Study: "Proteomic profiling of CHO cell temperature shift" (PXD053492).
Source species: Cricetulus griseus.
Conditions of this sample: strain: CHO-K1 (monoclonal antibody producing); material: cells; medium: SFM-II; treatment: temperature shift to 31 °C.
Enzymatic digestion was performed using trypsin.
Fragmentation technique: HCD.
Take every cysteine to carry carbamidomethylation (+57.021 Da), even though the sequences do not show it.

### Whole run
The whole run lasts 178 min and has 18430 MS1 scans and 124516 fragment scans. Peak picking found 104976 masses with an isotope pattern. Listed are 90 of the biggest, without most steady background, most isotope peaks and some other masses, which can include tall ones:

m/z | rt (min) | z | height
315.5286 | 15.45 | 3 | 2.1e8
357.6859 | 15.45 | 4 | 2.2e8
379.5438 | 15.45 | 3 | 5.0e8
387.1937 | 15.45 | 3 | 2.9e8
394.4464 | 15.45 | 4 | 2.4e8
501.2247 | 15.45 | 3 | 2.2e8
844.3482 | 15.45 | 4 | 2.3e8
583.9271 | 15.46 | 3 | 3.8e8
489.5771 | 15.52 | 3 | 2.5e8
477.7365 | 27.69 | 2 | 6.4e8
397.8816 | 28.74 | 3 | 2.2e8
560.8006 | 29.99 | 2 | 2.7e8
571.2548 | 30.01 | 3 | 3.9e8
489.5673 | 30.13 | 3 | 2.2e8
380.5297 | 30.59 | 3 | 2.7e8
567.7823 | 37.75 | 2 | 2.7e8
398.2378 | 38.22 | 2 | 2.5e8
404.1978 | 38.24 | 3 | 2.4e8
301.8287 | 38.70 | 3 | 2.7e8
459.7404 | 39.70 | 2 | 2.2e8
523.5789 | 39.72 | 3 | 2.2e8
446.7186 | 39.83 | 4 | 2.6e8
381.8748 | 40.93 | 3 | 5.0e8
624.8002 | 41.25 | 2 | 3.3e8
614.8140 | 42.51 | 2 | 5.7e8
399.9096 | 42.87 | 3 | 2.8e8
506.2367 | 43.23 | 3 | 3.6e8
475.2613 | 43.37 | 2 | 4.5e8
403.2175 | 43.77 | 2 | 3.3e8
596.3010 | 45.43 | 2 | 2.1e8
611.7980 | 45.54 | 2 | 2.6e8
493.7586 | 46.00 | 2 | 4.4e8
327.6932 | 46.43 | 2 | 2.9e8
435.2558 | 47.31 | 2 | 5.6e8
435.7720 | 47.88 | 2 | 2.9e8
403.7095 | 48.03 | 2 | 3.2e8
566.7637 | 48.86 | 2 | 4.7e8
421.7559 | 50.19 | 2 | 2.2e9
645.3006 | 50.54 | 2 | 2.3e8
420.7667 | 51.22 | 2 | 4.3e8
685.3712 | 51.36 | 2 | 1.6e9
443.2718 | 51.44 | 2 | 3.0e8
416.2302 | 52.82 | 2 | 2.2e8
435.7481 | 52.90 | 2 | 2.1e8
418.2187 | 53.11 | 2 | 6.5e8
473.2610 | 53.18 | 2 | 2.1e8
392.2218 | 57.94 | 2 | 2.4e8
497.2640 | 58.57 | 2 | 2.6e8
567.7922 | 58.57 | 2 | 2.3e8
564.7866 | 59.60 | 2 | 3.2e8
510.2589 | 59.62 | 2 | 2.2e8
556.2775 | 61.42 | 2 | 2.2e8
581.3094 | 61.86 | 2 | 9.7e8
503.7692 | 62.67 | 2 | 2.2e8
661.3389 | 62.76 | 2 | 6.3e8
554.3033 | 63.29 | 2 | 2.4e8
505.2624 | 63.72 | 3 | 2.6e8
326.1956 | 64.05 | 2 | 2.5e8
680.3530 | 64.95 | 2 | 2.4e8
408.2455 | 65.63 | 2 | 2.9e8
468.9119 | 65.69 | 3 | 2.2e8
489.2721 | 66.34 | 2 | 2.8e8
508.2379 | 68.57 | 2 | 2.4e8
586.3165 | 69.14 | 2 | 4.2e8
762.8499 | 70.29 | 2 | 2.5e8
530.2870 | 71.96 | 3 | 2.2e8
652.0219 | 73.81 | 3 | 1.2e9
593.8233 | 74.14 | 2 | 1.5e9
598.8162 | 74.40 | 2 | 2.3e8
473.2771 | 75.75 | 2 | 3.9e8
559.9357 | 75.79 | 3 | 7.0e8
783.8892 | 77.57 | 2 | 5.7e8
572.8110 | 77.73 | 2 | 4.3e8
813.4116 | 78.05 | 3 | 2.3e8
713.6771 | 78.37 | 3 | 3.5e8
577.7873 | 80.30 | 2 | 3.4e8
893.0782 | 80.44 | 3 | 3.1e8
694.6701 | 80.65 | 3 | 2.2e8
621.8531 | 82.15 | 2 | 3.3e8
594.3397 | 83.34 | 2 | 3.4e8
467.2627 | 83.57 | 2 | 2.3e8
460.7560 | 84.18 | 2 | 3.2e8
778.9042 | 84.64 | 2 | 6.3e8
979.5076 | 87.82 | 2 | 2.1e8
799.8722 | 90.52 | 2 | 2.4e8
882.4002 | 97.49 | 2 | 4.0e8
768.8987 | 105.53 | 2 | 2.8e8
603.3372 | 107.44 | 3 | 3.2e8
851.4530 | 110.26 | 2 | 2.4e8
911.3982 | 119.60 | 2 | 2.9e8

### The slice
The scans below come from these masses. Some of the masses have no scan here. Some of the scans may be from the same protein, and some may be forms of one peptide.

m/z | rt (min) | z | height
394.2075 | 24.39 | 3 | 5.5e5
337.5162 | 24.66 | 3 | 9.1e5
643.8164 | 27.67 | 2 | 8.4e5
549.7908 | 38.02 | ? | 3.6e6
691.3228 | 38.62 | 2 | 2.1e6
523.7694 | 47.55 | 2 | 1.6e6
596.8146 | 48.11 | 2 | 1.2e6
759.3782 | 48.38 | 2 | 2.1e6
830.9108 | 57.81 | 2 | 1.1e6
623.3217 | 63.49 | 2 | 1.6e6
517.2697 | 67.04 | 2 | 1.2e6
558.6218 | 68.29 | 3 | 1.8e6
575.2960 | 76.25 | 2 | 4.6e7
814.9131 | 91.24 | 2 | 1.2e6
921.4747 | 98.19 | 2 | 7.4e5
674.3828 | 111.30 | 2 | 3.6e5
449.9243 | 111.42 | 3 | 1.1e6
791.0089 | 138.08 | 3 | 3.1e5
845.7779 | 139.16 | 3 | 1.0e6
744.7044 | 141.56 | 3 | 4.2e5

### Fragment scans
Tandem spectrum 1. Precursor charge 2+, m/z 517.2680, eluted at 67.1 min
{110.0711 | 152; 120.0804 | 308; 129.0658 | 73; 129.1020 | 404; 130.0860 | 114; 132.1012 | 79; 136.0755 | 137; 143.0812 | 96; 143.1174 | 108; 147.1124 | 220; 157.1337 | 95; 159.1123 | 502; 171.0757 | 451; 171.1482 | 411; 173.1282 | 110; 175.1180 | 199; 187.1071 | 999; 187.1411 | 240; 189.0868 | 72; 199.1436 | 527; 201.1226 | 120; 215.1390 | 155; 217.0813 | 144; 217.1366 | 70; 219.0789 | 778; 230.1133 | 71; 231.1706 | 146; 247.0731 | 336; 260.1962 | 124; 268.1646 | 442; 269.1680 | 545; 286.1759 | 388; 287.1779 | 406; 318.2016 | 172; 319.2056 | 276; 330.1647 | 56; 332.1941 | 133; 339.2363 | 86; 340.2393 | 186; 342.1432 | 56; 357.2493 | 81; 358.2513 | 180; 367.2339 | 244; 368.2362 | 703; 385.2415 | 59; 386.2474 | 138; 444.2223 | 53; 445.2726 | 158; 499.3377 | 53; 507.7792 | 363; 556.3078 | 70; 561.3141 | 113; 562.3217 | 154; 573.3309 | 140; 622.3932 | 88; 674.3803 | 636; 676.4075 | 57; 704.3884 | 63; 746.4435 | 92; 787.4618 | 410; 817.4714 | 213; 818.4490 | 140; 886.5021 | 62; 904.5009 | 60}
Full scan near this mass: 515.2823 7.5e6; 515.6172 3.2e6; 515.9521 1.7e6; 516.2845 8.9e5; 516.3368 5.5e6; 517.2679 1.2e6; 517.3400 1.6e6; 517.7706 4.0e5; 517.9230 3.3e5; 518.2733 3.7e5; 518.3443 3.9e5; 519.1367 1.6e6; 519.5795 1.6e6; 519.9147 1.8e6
Best candidate: DMLTQLNAK [high, 99%]
Source protein: Utrophin (Utrn, A0A8C2MXZ2)
Peaks accounted for: 147.1124 (y1), 332.1941 (y3), 445.2726 (y4), 573.3309 (y5), 674.3803 (y6), 787.4618 (y7), 247.0731 (b2), 129.1020 (y1-H2O), 130.0860 (y1-NH3), 201.1226 (y2-NH3), 556.3078 (y5-NH3), 342.1432 (b3-H2O), 219.0789 (a2)

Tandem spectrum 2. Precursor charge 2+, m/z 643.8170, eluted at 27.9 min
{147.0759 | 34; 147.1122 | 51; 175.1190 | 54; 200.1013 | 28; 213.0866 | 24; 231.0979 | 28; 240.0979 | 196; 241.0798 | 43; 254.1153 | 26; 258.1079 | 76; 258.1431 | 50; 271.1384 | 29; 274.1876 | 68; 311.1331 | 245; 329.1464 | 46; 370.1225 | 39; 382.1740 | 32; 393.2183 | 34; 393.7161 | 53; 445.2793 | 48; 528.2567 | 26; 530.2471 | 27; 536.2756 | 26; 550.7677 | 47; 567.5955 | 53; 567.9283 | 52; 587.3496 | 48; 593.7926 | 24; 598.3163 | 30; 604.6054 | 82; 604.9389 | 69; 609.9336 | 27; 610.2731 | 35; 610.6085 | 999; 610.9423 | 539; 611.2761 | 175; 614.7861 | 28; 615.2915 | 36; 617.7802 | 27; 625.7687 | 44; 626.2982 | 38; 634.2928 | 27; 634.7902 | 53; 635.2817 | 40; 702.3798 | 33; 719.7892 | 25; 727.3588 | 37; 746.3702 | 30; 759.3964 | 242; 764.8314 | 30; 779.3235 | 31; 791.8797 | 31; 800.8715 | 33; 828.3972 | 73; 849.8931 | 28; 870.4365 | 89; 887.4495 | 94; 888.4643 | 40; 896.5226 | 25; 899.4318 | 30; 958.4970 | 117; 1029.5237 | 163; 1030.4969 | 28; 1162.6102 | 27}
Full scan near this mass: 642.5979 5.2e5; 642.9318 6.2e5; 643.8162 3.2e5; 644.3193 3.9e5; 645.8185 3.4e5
Best candidate: EQAAQGDAAGLQK [high, 99%]
Source protein: Utrophin (Utrn, A0A8C2MXZ2)
Peaks accounted for: 147.1122 (y1), 445.2793 (y4), 587.3496 (y6), 702.3798 (y7), 759.3964 (y8), 887.4495 (y9), 958.4970 (y10), 1029.5237 (y11), 258.1079 (b2), 329.1464 (b3), 258.1431 (y2-NH3), 870.4365 (y9-NH3), 240.0979 (b2-H2O), 241.0798 (b2-NH3), 311.1331 (b3-H2O), 382.1740 (b4-H2O), 200.1013 (internal-AAG), 271.1384 (internal-QAA)

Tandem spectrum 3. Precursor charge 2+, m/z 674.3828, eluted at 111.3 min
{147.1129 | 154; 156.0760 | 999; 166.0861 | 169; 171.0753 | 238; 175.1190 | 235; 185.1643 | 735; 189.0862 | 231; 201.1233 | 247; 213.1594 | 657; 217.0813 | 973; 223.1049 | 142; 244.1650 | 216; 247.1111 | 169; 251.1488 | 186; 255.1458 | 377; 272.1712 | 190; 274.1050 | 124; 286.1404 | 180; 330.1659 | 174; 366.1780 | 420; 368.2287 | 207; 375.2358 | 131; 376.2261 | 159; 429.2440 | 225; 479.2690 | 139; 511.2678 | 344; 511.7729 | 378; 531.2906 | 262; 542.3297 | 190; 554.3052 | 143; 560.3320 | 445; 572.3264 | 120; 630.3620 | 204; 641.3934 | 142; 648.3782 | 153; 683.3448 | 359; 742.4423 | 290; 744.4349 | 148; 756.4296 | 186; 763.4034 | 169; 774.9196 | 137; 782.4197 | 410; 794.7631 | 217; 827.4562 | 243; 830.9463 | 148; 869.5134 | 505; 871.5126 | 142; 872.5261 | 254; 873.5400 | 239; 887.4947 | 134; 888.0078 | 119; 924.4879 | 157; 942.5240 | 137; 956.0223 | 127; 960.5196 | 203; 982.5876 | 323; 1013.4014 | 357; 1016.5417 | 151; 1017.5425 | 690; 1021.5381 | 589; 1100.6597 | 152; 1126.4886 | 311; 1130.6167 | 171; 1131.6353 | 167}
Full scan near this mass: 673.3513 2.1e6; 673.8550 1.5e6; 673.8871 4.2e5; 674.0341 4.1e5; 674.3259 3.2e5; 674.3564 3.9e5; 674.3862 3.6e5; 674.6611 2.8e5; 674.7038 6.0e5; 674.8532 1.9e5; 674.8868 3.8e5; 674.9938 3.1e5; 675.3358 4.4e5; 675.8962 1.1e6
Best candidate: DLHLLEEIIPR [high, 99%]
Source protein: Utrophin (Utrn, A0A8C2MXZ2)
Peaks accounted for: 175.1190 (y1), 272.1712 (y2), 756.4296 (y6), 869.5134 (y7), 982.5876 (y8), 560.3320 (y9++), 366.1780 (b3), 479.2690 (b4), 255.1458 (y2-NH3), 368.2287 (y3-NH3), 201.1233 (a2)
Apparently also in the isolation window: TDIGDTIVYLVH/2 at m/z 673.35, with 156.0760 (y1), 217.0813 (b2), 330.1659 (b3), 531.2906 (y4), 630.3620 (y5), 1016.5417 (y9)

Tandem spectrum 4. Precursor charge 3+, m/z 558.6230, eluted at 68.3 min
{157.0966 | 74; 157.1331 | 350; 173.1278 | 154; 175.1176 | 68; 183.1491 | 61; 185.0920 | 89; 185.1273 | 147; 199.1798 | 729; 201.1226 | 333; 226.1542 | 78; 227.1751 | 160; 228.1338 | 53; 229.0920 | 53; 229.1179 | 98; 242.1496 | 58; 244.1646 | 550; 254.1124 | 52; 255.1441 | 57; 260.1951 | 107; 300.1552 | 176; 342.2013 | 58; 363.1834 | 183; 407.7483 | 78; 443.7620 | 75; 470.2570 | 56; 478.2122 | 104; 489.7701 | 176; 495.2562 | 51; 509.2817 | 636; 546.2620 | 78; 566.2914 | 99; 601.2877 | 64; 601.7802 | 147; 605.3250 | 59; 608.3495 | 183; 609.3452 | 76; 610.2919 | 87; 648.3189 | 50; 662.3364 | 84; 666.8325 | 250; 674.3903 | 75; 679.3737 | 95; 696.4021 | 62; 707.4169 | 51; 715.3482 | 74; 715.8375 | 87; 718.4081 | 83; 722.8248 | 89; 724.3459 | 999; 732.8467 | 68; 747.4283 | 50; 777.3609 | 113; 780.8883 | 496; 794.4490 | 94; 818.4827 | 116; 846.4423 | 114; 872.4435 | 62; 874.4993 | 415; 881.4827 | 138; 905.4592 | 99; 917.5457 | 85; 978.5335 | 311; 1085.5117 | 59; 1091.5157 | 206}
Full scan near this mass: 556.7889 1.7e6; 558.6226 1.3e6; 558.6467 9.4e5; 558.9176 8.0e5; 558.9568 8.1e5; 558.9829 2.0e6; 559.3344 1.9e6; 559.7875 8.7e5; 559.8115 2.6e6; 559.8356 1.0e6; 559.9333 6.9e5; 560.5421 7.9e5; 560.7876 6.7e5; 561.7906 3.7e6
Best candidate: LLDLQGEKDALDSEK [high, 99%]
Source protein: Protein diaphanous homolog 1 (Diaph1, A0A9J7J7U5)
Peaks accounted for: 363.1834 (y3), 478.2122 (y4), 662.3364 (y6), 777.3609 (y7), 905.4592 (y8), 1091.5157 (y10), 546.2620 (y10++), 610.2919 (y11++), 666.8325 (y12++), 724.3459 (y13++), 780.8883 (y14++), 227.1751 (b2), 342.2013 (b3), 601.2877 (y11-H2O++), 601.7802 (y11-NH3++), 715.3482 (y13-H2O++), 715.8375 (y13-NH3++), 199.1798 (a2), 300.1552 (internal-DAL), 470.2570 (internal-LDLQ)

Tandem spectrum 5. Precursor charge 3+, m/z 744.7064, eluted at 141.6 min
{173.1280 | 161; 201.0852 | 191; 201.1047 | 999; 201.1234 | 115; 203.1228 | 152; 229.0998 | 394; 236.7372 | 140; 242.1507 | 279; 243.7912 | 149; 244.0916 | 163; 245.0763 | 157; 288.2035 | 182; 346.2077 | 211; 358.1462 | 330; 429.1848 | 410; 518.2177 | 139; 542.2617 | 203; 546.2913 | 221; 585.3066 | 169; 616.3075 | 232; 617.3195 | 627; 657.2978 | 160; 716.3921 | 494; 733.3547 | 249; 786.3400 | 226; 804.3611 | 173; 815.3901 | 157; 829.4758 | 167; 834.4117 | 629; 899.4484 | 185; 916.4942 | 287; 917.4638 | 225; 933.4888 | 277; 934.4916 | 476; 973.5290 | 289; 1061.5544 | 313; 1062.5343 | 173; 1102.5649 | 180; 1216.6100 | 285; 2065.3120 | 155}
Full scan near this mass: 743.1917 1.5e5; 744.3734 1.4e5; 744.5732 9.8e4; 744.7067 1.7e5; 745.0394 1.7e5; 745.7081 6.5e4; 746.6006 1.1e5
Best candidate: VMEMLEALVNEGSLVAEELR [high, 99%]
Source protein: RILP-like protein 2 (Rilpl2, G3I4X6)
Peaks accounted for: 288.2035 (y2), 546.2913 (y4), 617.3195 (y5), 716.3921 (y6), 829.4758 (y7), 916.4942 (y8), 973.5290 (y9), 1102.5649 (y10), 1216.6100 (y11), 804.3611 (b7), 917.4638 (b8), 786.3400 (b7-H2O), 899.4484 (b8-H2O), 203.1228 (a2)

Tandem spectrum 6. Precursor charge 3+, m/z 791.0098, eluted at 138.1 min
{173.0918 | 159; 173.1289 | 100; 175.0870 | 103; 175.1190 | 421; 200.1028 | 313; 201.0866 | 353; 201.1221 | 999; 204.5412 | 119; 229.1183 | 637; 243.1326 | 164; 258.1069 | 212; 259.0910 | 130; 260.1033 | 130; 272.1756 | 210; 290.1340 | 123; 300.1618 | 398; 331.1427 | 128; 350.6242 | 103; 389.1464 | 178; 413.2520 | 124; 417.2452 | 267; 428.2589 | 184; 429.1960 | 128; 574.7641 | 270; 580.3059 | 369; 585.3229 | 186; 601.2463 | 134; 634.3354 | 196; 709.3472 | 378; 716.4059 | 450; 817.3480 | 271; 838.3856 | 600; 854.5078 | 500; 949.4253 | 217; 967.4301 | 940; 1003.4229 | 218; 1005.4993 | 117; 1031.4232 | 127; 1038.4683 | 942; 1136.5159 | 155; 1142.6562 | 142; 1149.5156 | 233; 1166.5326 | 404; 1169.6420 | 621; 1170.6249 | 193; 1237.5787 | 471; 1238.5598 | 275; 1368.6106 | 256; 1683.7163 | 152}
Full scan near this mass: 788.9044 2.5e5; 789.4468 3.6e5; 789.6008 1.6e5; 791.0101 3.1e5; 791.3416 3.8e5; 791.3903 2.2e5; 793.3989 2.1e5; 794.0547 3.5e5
Best candidate: DLAEMQEWMAQAEEEYLER [high, 99%]
Source protein: Utrophin (Utrn, A0A8C2MXZ2)
Peaks accounted for: 175.1190 (y1), 417.2452 (y3), 580.3059 (y4), 709.3472 (y5), 838.3856 (y6), 967.4301 (y7), 1038.4683 (y8), 1166.5326 (y9), 1237.5787 (y10), 1368.6106 (y11), 1683.7163 (y13), 229.1183 (b2), 429.1960 (b4), 817.3480 (b7), 1003.4229 (b8), 949.4253 (y7-H2O), 1149.5156 (y9-NH3), 574.7641 (y9-H2O++), 201.1221 (a2), 173.0918 (internal-AE-CO), 200.1028 (internal-AQ), 201.0866 (internal-AE), 243.1326 (internal-LE), 258.1069 (internal-QE), 259.0910 (internal-EE), 331.1427 (internal-MAQ), 389.1464 (internal-EMQ)

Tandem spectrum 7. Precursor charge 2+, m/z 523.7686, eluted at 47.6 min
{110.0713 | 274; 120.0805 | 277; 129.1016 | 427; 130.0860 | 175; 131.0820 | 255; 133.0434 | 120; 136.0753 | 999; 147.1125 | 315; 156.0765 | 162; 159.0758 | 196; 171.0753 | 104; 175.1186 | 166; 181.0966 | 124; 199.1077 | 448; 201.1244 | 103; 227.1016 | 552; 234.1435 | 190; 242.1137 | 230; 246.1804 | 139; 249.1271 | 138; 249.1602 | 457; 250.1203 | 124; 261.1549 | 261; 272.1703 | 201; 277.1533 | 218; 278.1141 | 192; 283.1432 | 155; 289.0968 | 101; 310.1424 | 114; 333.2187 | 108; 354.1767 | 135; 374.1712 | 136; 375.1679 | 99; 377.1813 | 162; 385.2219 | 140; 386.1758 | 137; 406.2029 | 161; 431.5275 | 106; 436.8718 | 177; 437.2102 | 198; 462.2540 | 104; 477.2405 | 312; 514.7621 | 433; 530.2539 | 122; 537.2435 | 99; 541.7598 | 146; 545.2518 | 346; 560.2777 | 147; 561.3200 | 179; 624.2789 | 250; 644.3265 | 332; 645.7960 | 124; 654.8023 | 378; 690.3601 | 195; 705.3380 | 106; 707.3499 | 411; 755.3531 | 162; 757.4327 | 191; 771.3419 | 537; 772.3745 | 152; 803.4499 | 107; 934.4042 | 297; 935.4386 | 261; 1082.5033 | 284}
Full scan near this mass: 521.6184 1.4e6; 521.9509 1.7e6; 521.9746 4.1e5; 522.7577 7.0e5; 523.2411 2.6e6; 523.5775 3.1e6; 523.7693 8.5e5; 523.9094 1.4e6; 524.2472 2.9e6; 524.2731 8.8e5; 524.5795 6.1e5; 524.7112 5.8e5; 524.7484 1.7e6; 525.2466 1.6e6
Best candidate: QDLEVEVSK [fairly high, 90%]
Source protein: Protein diaphanous homolog 1 (Diaph1, A0A9J7J7U5)
Peaks accounted for: 147.1125 (y1), 234.1435 (y2), 333.2187 (y3), 462.2540 (y4), 561.3200 (y5), 690.3601 (y6), 803.4499 (y7), 129.1016 (y1-H2O), 130.0860 (y1-NH3), 514.7621 (precursor-H2O++)
Apparently also in the isolation window: IYFM(ox)AGSSR/2 at m/z 524.25, with 175.1186 (y1), 277.1533 (b2), 406.2029 (y4), 477.2405 (y5), 624.2789 (y6), 771.3419 (y7), 934.4042 (y8)

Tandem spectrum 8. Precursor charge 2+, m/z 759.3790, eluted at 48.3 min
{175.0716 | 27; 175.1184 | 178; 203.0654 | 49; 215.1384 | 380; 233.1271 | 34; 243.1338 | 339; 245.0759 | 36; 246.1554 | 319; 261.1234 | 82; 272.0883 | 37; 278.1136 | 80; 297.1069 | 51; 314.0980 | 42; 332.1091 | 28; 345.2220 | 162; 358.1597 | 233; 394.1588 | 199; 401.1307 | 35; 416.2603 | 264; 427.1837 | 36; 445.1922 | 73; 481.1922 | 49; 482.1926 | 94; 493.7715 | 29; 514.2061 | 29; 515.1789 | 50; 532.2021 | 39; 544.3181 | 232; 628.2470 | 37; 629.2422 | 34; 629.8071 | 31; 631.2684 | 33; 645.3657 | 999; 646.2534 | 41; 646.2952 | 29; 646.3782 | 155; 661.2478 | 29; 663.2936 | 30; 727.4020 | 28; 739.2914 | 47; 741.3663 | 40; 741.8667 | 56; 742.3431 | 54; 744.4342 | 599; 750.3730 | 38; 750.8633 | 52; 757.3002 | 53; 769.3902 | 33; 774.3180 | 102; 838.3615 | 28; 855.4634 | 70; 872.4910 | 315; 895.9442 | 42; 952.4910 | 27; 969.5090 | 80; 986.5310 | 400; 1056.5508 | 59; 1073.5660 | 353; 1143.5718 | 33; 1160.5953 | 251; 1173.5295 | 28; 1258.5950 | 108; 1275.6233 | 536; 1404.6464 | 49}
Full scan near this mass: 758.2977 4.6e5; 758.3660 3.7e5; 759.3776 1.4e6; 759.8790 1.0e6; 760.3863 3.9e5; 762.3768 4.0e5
Best candidate: LEDSSNQVTQAVAR [high, 99%]
Source protein: Utrophin (Utrn, A0A8C2MXZ2)
Peaks accounted for: 175.1184 (y1), 246.1554 (y2), 345.2220 (y3), 416.2603 (y4), 544.3181 (y5), 645.3657 (y6), 744.4342 (y7), 872.4910 (y8), 986.5310 (y9), 493.7715 (y9++), 1073.5660 (y10), 1160.5953 (y11), 1275.6233 (y12), 243.1338 (b2), 358.1597 (b3), 445.1922 (b4), 774.3180 (b7), 1173.5295 (b11), 727.4020 (y7-NH3), 855.4634 (y8-NH3), 969.5090 (y9-NH3), 1143.5718 (y11-NH3), 1258.5950 (y12-NH3), 629.8071 (y12-NH3++), 427.1837 (b4-H2O), 629.2422 (b6-NH3), 757.3002 (b7-NH3), 215.1384 (a2), 750.3730 (precursor-H2O++), 750.8633 (precursor-NH3++), 175.0716 (internal-SS), 203.0654 (internal-DS), 245.0759 (internal-ED), 314.0980 (internal-EDS-H2O), 332.1091 (internal-EDS)

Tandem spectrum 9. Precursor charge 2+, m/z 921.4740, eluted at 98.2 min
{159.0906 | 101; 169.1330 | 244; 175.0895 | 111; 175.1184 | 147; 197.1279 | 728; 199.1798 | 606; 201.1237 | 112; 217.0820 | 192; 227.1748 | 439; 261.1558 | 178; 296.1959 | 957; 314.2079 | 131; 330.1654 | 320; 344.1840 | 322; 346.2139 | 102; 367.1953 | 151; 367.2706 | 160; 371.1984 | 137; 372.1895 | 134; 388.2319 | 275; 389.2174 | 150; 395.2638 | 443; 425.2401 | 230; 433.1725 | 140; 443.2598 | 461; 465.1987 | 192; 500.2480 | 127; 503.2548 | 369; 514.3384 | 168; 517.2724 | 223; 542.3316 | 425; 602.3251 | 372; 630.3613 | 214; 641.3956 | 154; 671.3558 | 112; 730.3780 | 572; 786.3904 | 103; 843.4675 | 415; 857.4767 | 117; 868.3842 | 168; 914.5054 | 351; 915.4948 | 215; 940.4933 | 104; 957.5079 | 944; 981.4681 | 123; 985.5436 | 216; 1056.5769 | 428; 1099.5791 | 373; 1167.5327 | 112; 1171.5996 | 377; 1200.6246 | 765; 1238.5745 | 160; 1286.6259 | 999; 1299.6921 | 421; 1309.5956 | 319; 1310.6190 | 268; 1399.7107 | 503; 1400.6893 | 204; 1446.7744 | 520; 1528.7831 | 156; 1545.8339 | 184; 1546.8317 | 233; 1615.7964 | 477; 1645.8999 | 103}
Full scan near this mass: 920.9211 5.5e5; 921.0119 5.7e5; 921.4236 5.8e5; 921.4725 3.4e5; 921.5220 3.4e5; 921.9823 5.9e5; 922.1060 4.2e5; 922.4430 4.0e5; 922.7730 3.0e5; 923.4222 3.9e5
Best candidate: LLSELDDVNLQVDNVR [fairly high, 90%]
Source protein: Utrophin (Utrn, A0A8C2MXZ2)
Peaks accounted for: 175.1184 (y1), 388.2319 (y3), 503.2548 (y4), 602.3251 (y5), 730.3780 (y6), 843.4675 (y7), 957.5079 (y8), 1056.5769 (y9), 1171.5996 (y10), 1286.6259 (y11), 1399.7107 (y12), 1528.7831 (y13), 1615.7964 (y14), 227.1748 (b2), 314.2079 (b3), 671.3558 (b6), 786.3904 (b7), 371.1984 (y3-NH3), 940.4933 (y8-NH3), 296.1959 (b3-H2O), 425.2401 (b4-H2O), 199.1798 (a2), 201.1237 (internal-LS), 217.0820 (internal-SE), 330.1654 (internal-LSE)

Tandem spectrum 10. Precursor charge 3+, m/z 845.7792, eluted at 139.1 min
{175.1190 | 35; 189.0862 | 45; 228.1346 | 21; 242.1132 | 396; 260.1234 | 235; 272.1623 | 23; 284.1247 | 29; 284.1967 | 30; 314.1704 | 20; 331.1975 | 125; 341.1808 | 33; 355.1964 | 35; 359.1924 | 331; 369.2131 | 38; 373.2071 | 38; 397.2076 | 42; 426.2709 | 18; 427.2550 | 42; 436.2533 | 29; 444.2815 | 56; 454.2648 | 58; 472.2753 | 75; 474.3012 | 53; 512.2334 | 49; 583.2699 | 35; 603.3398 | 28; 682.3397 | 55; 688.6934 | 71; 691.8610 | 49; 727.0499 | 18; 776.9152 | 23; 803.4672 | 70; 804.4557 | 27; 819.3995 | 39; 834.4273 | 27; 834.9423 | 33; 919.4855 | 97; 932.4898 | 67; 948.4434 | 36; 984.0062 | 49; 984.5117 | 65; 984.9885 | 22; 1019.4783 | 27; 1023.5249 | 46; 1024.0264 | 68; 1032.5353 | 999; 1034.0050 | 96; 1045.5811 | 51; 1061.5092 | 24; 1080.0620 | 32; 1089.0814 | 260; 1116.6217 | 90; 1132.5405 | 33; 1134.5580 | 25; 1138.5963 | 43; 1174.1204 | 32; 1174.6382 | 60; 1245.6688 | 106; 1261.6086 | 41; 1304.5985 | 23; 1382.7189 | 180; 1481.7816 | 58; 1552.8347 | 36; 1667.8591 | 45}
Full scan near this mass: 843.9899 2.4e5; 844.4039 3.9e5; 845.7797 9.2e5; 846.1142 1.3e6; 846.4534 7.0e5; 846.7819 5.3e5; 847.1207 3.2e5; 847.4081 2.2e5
Best candidate: STAVLPEGIDAVHEALESLESVLR [high, 99%]
Source protein: Utrophin (Utrn, A0A8C2MXZ2)
Peaks accounted for: 175.1190 (y1), 474.3012 (y4), 603.3398 (y5), 803.4672 (y7), 932.4898 (y8), 1045.5811 (y9), 1116.6217 (y10), 1245.6688 (y11), 1382.7189 (y12), 691.8610 (y12++), 1481.7816 (y13), 1552.8347 (y14), 776.9152 (y14++), 1667.8591 (y15), 834.4273 (y15++), 919.4855 (y17++), 984.0062 (y18++), 1032.5353 (y19++), 1089.0814 (y20++), 1138.5963 (y21++), 1174.1204 (y22++), 189.0862 (b2), 260.1234 (b3), 359.1924 (b4), 472.2753 (b5), 1023.5249 (y19-H2O++), 1024.0264 (y19-NH3++), 1080.0620 (y20-H2O++), 242.1132 (b3-H2O), 341.1808 (b4-H2O), 454.2648 (b5-H2O), 331.1975 (a4), 444.2815 (a5), 284.1247 (internal-PEG), 284.1967 (internal-AVL), 314.1704 (internal-EAL), 397.2076 (internal-LPEG), 512.2334 (internal-PEGID), 583.2699 (internal-PEGIDA), 984.5117 (y18++ iso1)

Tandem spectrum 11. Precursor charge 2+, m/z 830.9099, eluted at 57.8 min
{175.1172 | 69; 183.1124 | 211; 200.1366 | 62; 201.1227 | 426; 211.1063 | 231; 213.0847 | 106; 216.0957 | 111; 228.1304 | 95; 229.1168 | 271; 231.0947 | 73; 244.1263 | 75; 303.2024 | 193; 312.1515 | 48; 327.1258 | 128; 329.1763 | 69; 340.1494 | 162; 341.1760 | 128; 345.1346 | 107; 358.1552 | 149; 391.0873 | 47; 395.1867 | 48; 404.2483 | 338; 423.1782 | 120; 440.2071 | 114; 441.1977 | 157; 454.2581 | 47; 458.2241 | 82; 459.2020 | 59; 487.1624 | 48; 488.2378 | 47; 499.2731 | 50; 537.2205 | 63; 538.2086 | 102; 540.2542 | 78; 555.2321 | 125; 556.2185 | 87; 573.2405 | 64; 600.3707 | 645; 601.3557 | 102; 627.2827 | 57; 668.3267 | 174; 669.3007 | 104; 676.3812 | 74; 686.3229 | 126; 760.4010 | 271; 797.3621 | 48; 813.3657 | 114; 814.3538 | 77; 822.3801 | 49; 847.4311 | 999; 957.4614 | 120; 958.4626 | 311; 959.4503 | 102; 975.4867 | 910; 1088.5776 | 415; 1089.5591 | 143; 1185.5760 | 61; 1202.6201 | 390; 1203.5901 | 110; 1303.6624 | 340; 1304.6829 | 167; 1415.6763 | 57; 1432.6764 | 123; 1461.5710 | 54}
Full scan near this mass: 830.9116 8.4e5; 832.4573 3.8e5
Best candidate: EVETNLQSCPVTGVK [high, 99%]
Source protein: Utrophin (Utrn, A0A8C2MXZ2)
Peaks accounted for: 303.2024 (y3), 404.2483 (y4), 600.3707 (y6), 760.4010 (y7), 847.4311 (y8), 975.4867 (y9), 1088.5776 (y10), 1202.6201 (y11), 1303.6624 (y12), 229.1168 (b2), 358.1552 (b3), 459.2020 (b4), 573.2405 (b5), 686.3229 (b6), 958.4626 (y9-NH3), 1185.5760 (y11-NH3), 1415.6763 (y13-NH3), 211.1063 (b2-H2O), 340.1494 (b3-H2O), 441.1977 (b4-H2O), 555.2321 (b5-H2O), 556.2185 (b5-NH3), 668.3267 (b6-H2O), 669.3007 (b6-NH3), 797.3621 (b7-NH3), 201.1227 (a2), 213.0847 (internal-ET-H2O), 216.0957 (internal-TN), 231.0947 (internal-ET), 458.2241 (internal-ETNL)

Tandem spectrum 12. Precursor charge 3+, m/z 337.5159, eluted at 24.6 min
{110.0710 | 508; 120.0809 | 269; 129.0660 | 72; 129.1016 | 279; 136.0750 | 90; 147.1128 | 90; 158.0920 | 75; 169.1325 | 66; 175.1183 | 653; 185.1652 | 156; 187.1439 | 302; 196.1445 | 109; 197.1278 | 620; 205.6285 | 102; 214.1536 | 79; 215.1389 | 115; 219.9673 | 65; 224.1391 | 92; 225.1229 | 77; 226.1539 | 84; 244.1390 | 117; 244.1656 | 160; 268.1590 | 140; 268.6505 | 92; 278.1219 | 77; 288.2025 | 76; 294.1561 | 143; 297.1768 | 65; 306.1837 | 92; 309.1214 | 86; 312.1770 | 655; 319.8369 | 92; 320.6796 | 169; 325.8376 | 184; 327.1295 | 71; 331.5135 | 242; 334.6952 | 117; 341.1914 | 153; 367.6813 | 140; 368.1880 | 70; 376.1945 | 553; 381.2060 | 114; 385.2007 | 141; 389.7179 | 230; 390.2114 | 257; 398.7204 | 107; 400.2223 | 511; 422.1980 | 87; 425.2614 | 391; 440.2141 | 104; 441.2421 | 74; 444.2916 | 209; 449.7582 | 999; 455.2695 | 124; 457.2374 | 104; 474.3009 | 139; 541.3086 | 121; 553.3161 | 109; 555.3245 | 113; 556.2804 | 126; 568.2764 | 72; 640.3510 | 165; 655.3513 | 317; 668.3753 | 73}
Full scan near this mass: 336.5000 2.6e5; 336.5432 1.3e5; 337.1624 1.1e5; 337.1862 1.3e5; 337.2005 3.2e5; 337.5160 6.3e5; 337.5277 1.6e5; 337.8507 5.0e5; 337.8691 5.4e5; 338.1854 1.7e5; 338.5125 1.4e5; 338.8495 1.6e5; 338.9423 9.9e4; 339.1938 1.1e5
Best candidate: QLESQLHR [high, 99%]
Source protein: Utrophin (Utrn, A0A8C2MXZ2)
Peaks accounted for: 175.1183 (y1), 312.1770 (y2), 425.2614 (y3), 553.3161 (y4), 640.3510 (y5), 320.6796 (y5++), 385.2007 (y6++), 158.0920 (y1-NH3), 268.6505 (y4-NH3++), 376.1945 (y6-H2O++), 224.1391 (b2-H2O), 225.1229 (b2-NH3), 440.2141 (b4-H2O), 568.2764 (b5-H2O), 214.1536 (a2), 331.5135 (precursor-H2O+++), 110.0710 (imm. H)

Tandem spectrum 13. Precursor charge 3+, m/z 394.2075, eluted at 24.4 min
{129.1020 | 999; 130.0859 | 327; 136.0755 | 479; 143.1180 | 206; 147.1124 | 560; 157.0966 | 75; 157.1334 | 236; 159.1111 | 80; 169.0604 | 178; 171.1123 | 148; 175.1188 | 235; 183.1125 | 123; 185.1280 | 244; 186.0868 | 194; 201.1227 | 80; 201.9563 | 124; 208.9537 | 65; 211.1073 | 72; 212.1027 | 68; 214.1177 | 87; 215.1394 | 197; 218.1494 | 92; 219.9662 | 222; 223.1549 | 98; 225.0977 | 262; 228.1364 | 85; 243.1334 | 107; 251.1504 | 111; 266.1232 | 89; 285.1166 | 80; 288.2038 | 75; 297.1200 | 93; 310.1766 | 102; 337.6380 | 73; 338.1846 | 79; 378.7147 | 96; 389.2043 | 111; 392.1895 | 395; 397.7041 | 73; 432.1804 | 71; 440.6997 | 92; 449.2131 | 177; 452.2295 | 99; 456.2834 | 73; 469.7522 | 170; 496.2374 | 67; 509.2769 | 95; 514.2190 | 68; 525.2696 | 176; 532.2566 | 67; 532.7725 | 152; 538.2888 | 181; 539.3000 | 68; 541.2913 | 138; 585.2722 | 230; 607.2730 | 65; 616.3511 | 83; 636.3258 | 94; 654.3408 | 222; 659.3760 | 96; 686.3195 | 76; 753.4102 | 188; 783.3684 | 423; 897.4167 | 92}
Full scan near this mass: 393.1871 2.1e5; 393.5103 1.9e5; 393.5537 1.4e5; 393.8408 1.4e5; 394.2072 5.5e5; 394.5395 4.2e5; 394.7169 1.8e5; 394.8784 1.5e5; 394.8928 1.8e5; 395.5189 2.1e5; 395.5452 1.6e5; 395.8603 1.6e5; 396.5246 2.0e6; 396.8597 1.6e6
Best candidate: IAVNPTSHGER [high, 99%]
Source protein: Disks large homolog 5 (Dlg5, A0A9J7F068)
Peaks accounted for: 175.1188 (y1), 585.2722 (y5), 686.3195 (y6), 783.3684 (y7), 392.1895 (y7++), 897.4167 (y8), 449.2131 (y8++), 185.1280 (b2), 440.6997 (y8-NH3++), 157.1334 (a2)

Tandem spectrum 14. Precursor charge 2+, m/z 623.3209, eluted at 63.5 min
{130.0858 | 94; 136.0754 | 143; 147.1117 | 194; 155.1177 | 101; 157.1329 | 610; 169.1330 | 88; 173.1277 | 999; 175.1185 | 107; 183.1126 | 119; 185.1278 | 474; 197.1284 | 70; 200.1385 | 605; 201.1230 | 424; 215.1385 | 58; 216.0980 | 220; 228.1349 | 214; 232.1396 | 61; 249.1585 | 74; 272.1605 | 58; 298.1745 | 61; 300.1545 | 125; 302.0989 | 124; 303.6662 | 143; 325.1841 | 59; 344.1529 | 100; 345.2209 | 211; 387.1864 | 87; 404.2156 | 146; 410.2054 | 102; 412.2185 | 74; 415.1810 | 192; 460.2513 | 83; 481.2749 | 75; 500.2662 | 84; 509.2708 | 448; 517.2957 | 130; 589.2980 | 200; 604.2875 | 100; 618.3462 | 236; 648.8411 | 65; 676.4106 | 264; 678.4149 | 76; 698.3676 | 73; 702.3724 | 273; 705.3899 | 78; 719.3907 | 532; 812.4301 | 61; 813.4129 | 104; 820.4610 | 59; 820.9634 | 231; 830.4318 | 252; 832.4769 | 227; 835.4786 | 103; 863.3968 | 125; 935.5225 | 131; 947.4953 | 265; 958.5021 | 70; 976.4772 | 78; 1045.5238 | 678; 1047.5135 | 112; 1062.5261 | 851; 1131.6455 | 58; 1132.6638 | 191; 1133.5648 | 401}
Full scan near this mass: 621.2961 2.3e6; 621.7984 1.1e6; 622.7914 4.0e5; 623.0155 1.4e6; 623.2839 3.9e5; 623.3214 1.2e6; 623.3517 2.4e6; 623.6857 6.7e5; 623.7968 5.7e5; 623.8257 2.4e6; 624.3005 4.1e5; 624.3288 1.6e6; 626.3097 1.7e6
Best candidate: TVSQQLEDLGR [high, 99%]
Source protein: Utrophin (Utrn, A0A8C2MXZ2)
Peaks accounted for: 175.1185 (y1), 232.1396 (y2), 345.2209 (y3), 460.2513 (y4), 589.2980 (y5), 702.3724 (y6), 830.4318 (y7), 958.5021 (y8), 1045.5238 (y9), 201.1230 (b2), 812.4301 (y7-H2O), 813.4129 (y7-NH3), 183.1126 (b2-H2O), 173.1277 (a2), 344.1529 (internal-SQQ), 415.1810 (internal-EDLG)
Apparently also in the isolation window: NLPPSGAVPVTGTPPHVVK/3 at m/z 623.02, with 147.1117 (y1), 228.1349 (b2), 325.1841 (b3), 509.2708 (b5), 676.4106 (y6), 935.5225 (y9), 1131.6455 (y11)

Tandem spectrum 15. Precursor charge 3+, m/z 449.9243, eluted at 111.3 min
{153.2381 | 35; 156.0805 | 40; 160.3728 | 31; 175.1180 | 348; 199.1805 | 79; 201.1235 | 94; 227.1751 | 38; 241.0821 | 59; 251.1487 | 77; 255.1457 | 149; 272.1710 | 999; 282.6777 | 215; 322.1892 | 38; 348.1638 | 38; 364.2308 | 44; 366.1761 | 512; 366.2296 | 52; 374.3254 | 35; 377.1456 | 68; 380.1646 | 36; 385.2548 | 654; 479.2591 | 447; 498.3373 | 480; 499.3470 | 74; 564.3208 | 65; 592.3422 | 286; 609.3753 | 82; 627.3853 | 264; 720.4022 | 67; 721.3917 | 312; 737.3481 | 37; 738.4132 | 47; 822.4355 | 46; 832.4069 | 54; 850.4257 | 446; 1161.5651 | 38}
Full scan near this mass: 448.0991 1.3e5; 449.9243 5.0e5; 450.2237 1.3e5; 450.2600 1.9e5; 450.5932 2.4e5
Same neutral mass as scan 3, at another charge and at about the same time. Recurring here: scan 3's b3, b4, y1 and y2.
Best candidate: DLHLLEEIIPR [high, 99%]
Source protein: Utrophin (Utrn, A0A8C2MXZ2)
Peaks accounted for: 175.1180 (y1), 272.1710 (y2), 385.2548 (y3), 498.3373 (y4), 627.3853 (y5), 366.1761 (b3), 479.2591 (b4), 592.3422 (b5), 721.3917 (b6), 850.4257 (b7), 255.1457 (y2-NH3), 609.3753 (y5-H2O), 738.4132 (y6-H2O), 348.1638 (b3-H2O), 201.1235 (a2), 822.4355 (a7), 199.1805 (internal-LL-CO), 227.1751 (internal-LL), 251.1487 (internal-LH), 364.2308 (internal-LHL)

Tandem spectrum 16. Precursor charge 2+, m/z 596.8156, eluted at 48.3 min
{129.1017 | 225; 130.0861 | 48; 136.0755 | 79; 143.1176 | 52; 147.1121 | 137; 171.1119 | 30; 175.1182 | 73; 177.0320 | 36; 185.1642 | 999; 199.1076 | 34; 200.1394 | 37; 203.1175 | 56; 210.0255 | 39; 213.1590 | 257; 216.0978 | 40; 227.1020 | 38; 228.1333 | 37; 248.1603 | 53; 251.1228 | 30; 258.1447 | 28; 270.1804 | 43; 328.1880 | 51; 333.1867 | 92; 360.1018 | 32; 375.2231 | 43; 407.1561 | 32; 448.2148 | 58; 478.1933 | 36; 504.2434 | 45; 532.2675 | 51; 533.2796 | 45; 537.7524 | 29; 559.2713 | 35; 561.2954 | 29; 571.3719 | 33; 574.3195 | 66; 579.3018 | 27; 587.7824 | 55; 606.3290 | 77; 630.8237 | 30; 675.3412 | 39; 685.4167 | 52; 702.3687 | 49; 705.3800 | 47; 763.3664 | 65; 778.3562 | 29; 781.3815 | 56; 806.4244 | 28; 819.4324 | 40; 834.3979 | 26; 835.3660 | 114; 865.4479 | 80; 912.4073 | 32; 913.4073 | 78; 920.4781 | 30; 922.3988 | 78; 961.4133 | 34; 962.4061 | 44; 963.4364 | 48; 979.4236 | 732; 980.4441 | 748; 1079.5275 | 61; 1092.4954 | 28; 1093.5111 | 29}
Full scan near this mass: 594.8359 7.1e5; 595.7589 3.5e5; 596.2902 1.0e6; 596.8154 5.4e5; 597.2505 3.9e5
Best candidate: LVDYQAQVEK [fairly high, 90%]
Source protein: Utrophin (Utrn, A0A8C2MXZ2)
Peaks accounted for: 147.1121 (y1), 375.2231 (y3), 574.3195 (y5), 702.3687 (y6), 865.4479 (y7), 1079.5275 (y9), 213.1590 (b2), 328.1880 (b3), 129.1017 (y1-H2O), 130.0861 (y1-NH3), 258.1447 (y2-H2O), 963.4364 (y8-NH3), 185.1642 (a2), 407.1561 (internal-DYQ), 478.1933 (internal-DYQA), 136.0755 (imm. Y)

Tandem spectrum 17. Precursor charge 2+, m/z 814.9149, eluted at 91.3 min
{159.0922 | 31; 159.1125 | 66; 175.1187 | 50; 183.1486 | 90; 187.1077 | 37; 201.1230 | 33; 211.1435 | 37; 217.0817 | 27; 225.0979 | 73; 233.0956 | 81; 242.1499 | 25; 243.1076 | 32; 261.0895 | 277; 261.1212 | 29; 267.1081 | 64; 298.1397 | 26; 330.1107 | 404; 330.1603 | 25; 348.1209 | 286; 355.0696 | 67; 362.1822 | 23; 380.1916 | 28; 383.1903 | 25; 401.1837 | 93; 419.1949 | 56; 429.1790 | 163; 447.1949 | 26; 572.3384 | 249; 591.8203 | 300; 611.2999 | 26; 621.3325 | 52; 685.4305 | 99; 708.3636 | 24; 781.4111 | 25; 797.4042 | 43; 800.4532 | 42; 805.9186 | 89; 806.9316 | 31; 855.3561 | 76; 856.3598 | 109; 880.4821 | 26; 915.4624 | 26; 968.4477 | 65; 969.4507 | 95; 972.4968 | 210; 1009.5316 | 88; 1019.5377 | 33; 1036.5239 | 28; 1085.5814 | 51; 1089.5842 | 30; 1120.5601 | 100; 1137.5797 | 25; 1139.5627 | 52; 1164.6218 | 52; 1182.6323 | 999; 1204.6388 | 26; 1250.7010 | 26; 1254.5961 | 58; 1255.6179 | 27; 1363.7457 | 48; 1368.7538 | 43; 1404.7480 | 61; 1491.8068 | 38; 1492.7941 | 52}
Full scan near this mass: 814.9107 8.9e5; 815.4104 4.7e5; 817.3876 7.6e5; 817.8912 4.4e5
Best candidate: MESVPLGDDLPSLQK [high, 99%]
Source protein: Utrophin (Utrn, A0A8C2MXZ2)
Peaks accounted for: 572.3384 (y5), 800.4532 (y7), 972.4968 (y9), 1085.5814 (y10), 1182.6323 (y11), 591.8203 (y11++), 261.0895 (b2), 348.1209 (b3), 1164.6218 (y11-H2O), 330.1107 (b3-H2O), 429.1790 (b4-H2O), 233.0956 (a2), 159.1125 (internal-SV-CO), 183.1486 (internal-PL-CO), 187.1077 (internal-SV), 201.1230 (internal-SL), 211.1435 (internal-PL), 217.0817 (internal-ES), 242.1499 (internal-LQ), 383.1903 (internal-PLGD), 611.2999 (internal-PLGDDL)
Apparently also in the isolation window: HELLQPFNVLYEK/2 at m/z 815.43, with 267.1081 (b2), 380.1916 (b3), 621.3325 (b5), 1009.5316 (y8), 1492.7941 (y12)

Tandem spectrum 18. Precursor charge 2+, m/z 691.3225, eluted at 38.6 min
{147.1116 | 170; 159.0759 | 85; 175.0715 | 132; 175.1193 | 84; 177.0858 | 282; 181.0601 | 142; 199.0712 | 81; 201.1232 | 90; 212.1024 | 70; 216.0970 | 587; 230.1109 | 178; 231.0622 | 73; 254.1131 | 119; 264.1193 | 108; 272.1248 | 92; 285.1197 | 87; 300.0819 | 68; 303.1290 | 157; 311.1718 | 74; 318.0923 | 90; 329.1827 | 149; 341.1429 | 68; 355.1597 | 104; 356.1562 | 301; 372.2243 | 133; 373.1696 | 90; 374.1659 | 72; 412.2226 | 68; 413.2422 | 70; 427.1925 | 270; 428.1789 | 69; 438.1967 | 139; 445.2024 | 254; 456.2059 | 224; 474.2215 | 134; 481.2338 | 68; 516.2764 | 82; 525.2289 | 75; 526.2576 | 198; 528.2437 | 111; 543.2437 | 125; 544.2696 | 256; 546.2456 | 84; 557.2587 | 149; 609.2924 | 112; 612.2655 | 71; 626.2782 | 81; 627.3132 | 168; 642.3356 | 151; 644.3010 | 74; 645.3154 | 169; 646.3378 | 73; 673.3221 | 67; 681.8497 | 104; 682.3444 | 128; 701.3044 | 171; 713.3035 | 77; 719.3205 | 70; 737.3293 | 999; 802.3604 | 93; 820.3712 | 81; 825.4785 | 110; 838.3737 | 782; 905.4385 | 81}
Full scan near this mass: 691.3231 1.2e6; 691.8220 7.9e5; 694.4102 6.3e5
Best candidate: unidentified

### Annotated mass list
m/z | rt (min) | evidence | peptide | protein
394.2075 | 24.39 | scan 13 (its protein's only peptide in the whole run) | IAVNPTSHGER | Dlg5 (rests on one peptide)
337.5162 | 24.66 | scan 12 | QLESQLHR | Utrn
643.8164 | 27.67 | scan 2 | EQAAQGDAAGLQK | Utrn
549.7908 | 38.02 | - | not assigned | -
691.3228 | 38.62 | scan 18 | not assigned | -
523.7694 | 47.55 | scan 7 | QDLEVEVSK | Diaph1
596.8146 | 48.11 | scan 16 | LVDYQAQVEK | Utrn
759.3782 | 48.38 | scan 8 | LEDSSNQVTQAVAR | Utrn
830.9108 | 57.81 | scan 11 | EVETNLQSCPVTGVK | Utrn
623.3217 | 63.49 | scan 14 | TVSQQLEDLGR | Utrn
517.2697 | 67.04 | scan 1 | DMLTQLNAK | Utrn
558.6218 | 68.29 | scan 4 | LLDLQGEKDALDSEK | Diaph1
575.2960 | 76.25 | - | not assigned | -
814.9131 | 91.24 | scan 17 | MESVPLGDDLPSLQK | Utrn
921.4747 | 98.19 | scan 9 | LLSELDDVNLQVDNVR | Utrn
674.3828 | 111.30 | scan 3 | DLHLLEEIIPR | Utrn
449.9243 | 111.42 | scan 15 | DLHLLEEIIPR | Utrn
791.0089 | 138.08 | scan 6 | DLAEMQEWMAQAEEEYLER | Utrn
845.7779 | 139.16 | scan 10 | STAVLPEGIDAVHEALESLESVLR | Utrn
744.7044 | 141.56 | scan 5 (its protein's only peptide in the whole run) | VMEMLEALVNEGSLVAEELR | Rilpl2 (rests on one peptide)

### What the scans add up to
- Scans 1, 2, 3, 6, 8, 9, 10, 11, 12, 14, 15, 16 and 17: 12 peptides of Utrophin (Utrn, A0A8C2MXZ2). These scans cover residues 444-458, 628-641, 782-792, 1007-1017, 1042-1054, 1078-1092, 1099-1108, 1133-1151, 1258-1281, 1693-1708, 1949-1957 and 3339-3346 of its 3430 residues.
- Scans 4 and 7: 2 peptides of Protein diaphanous homolog 1 (Diaph1, A0A9J7J7U5). These scans cover residues 513-527 and 535-543 of its 1250 residues.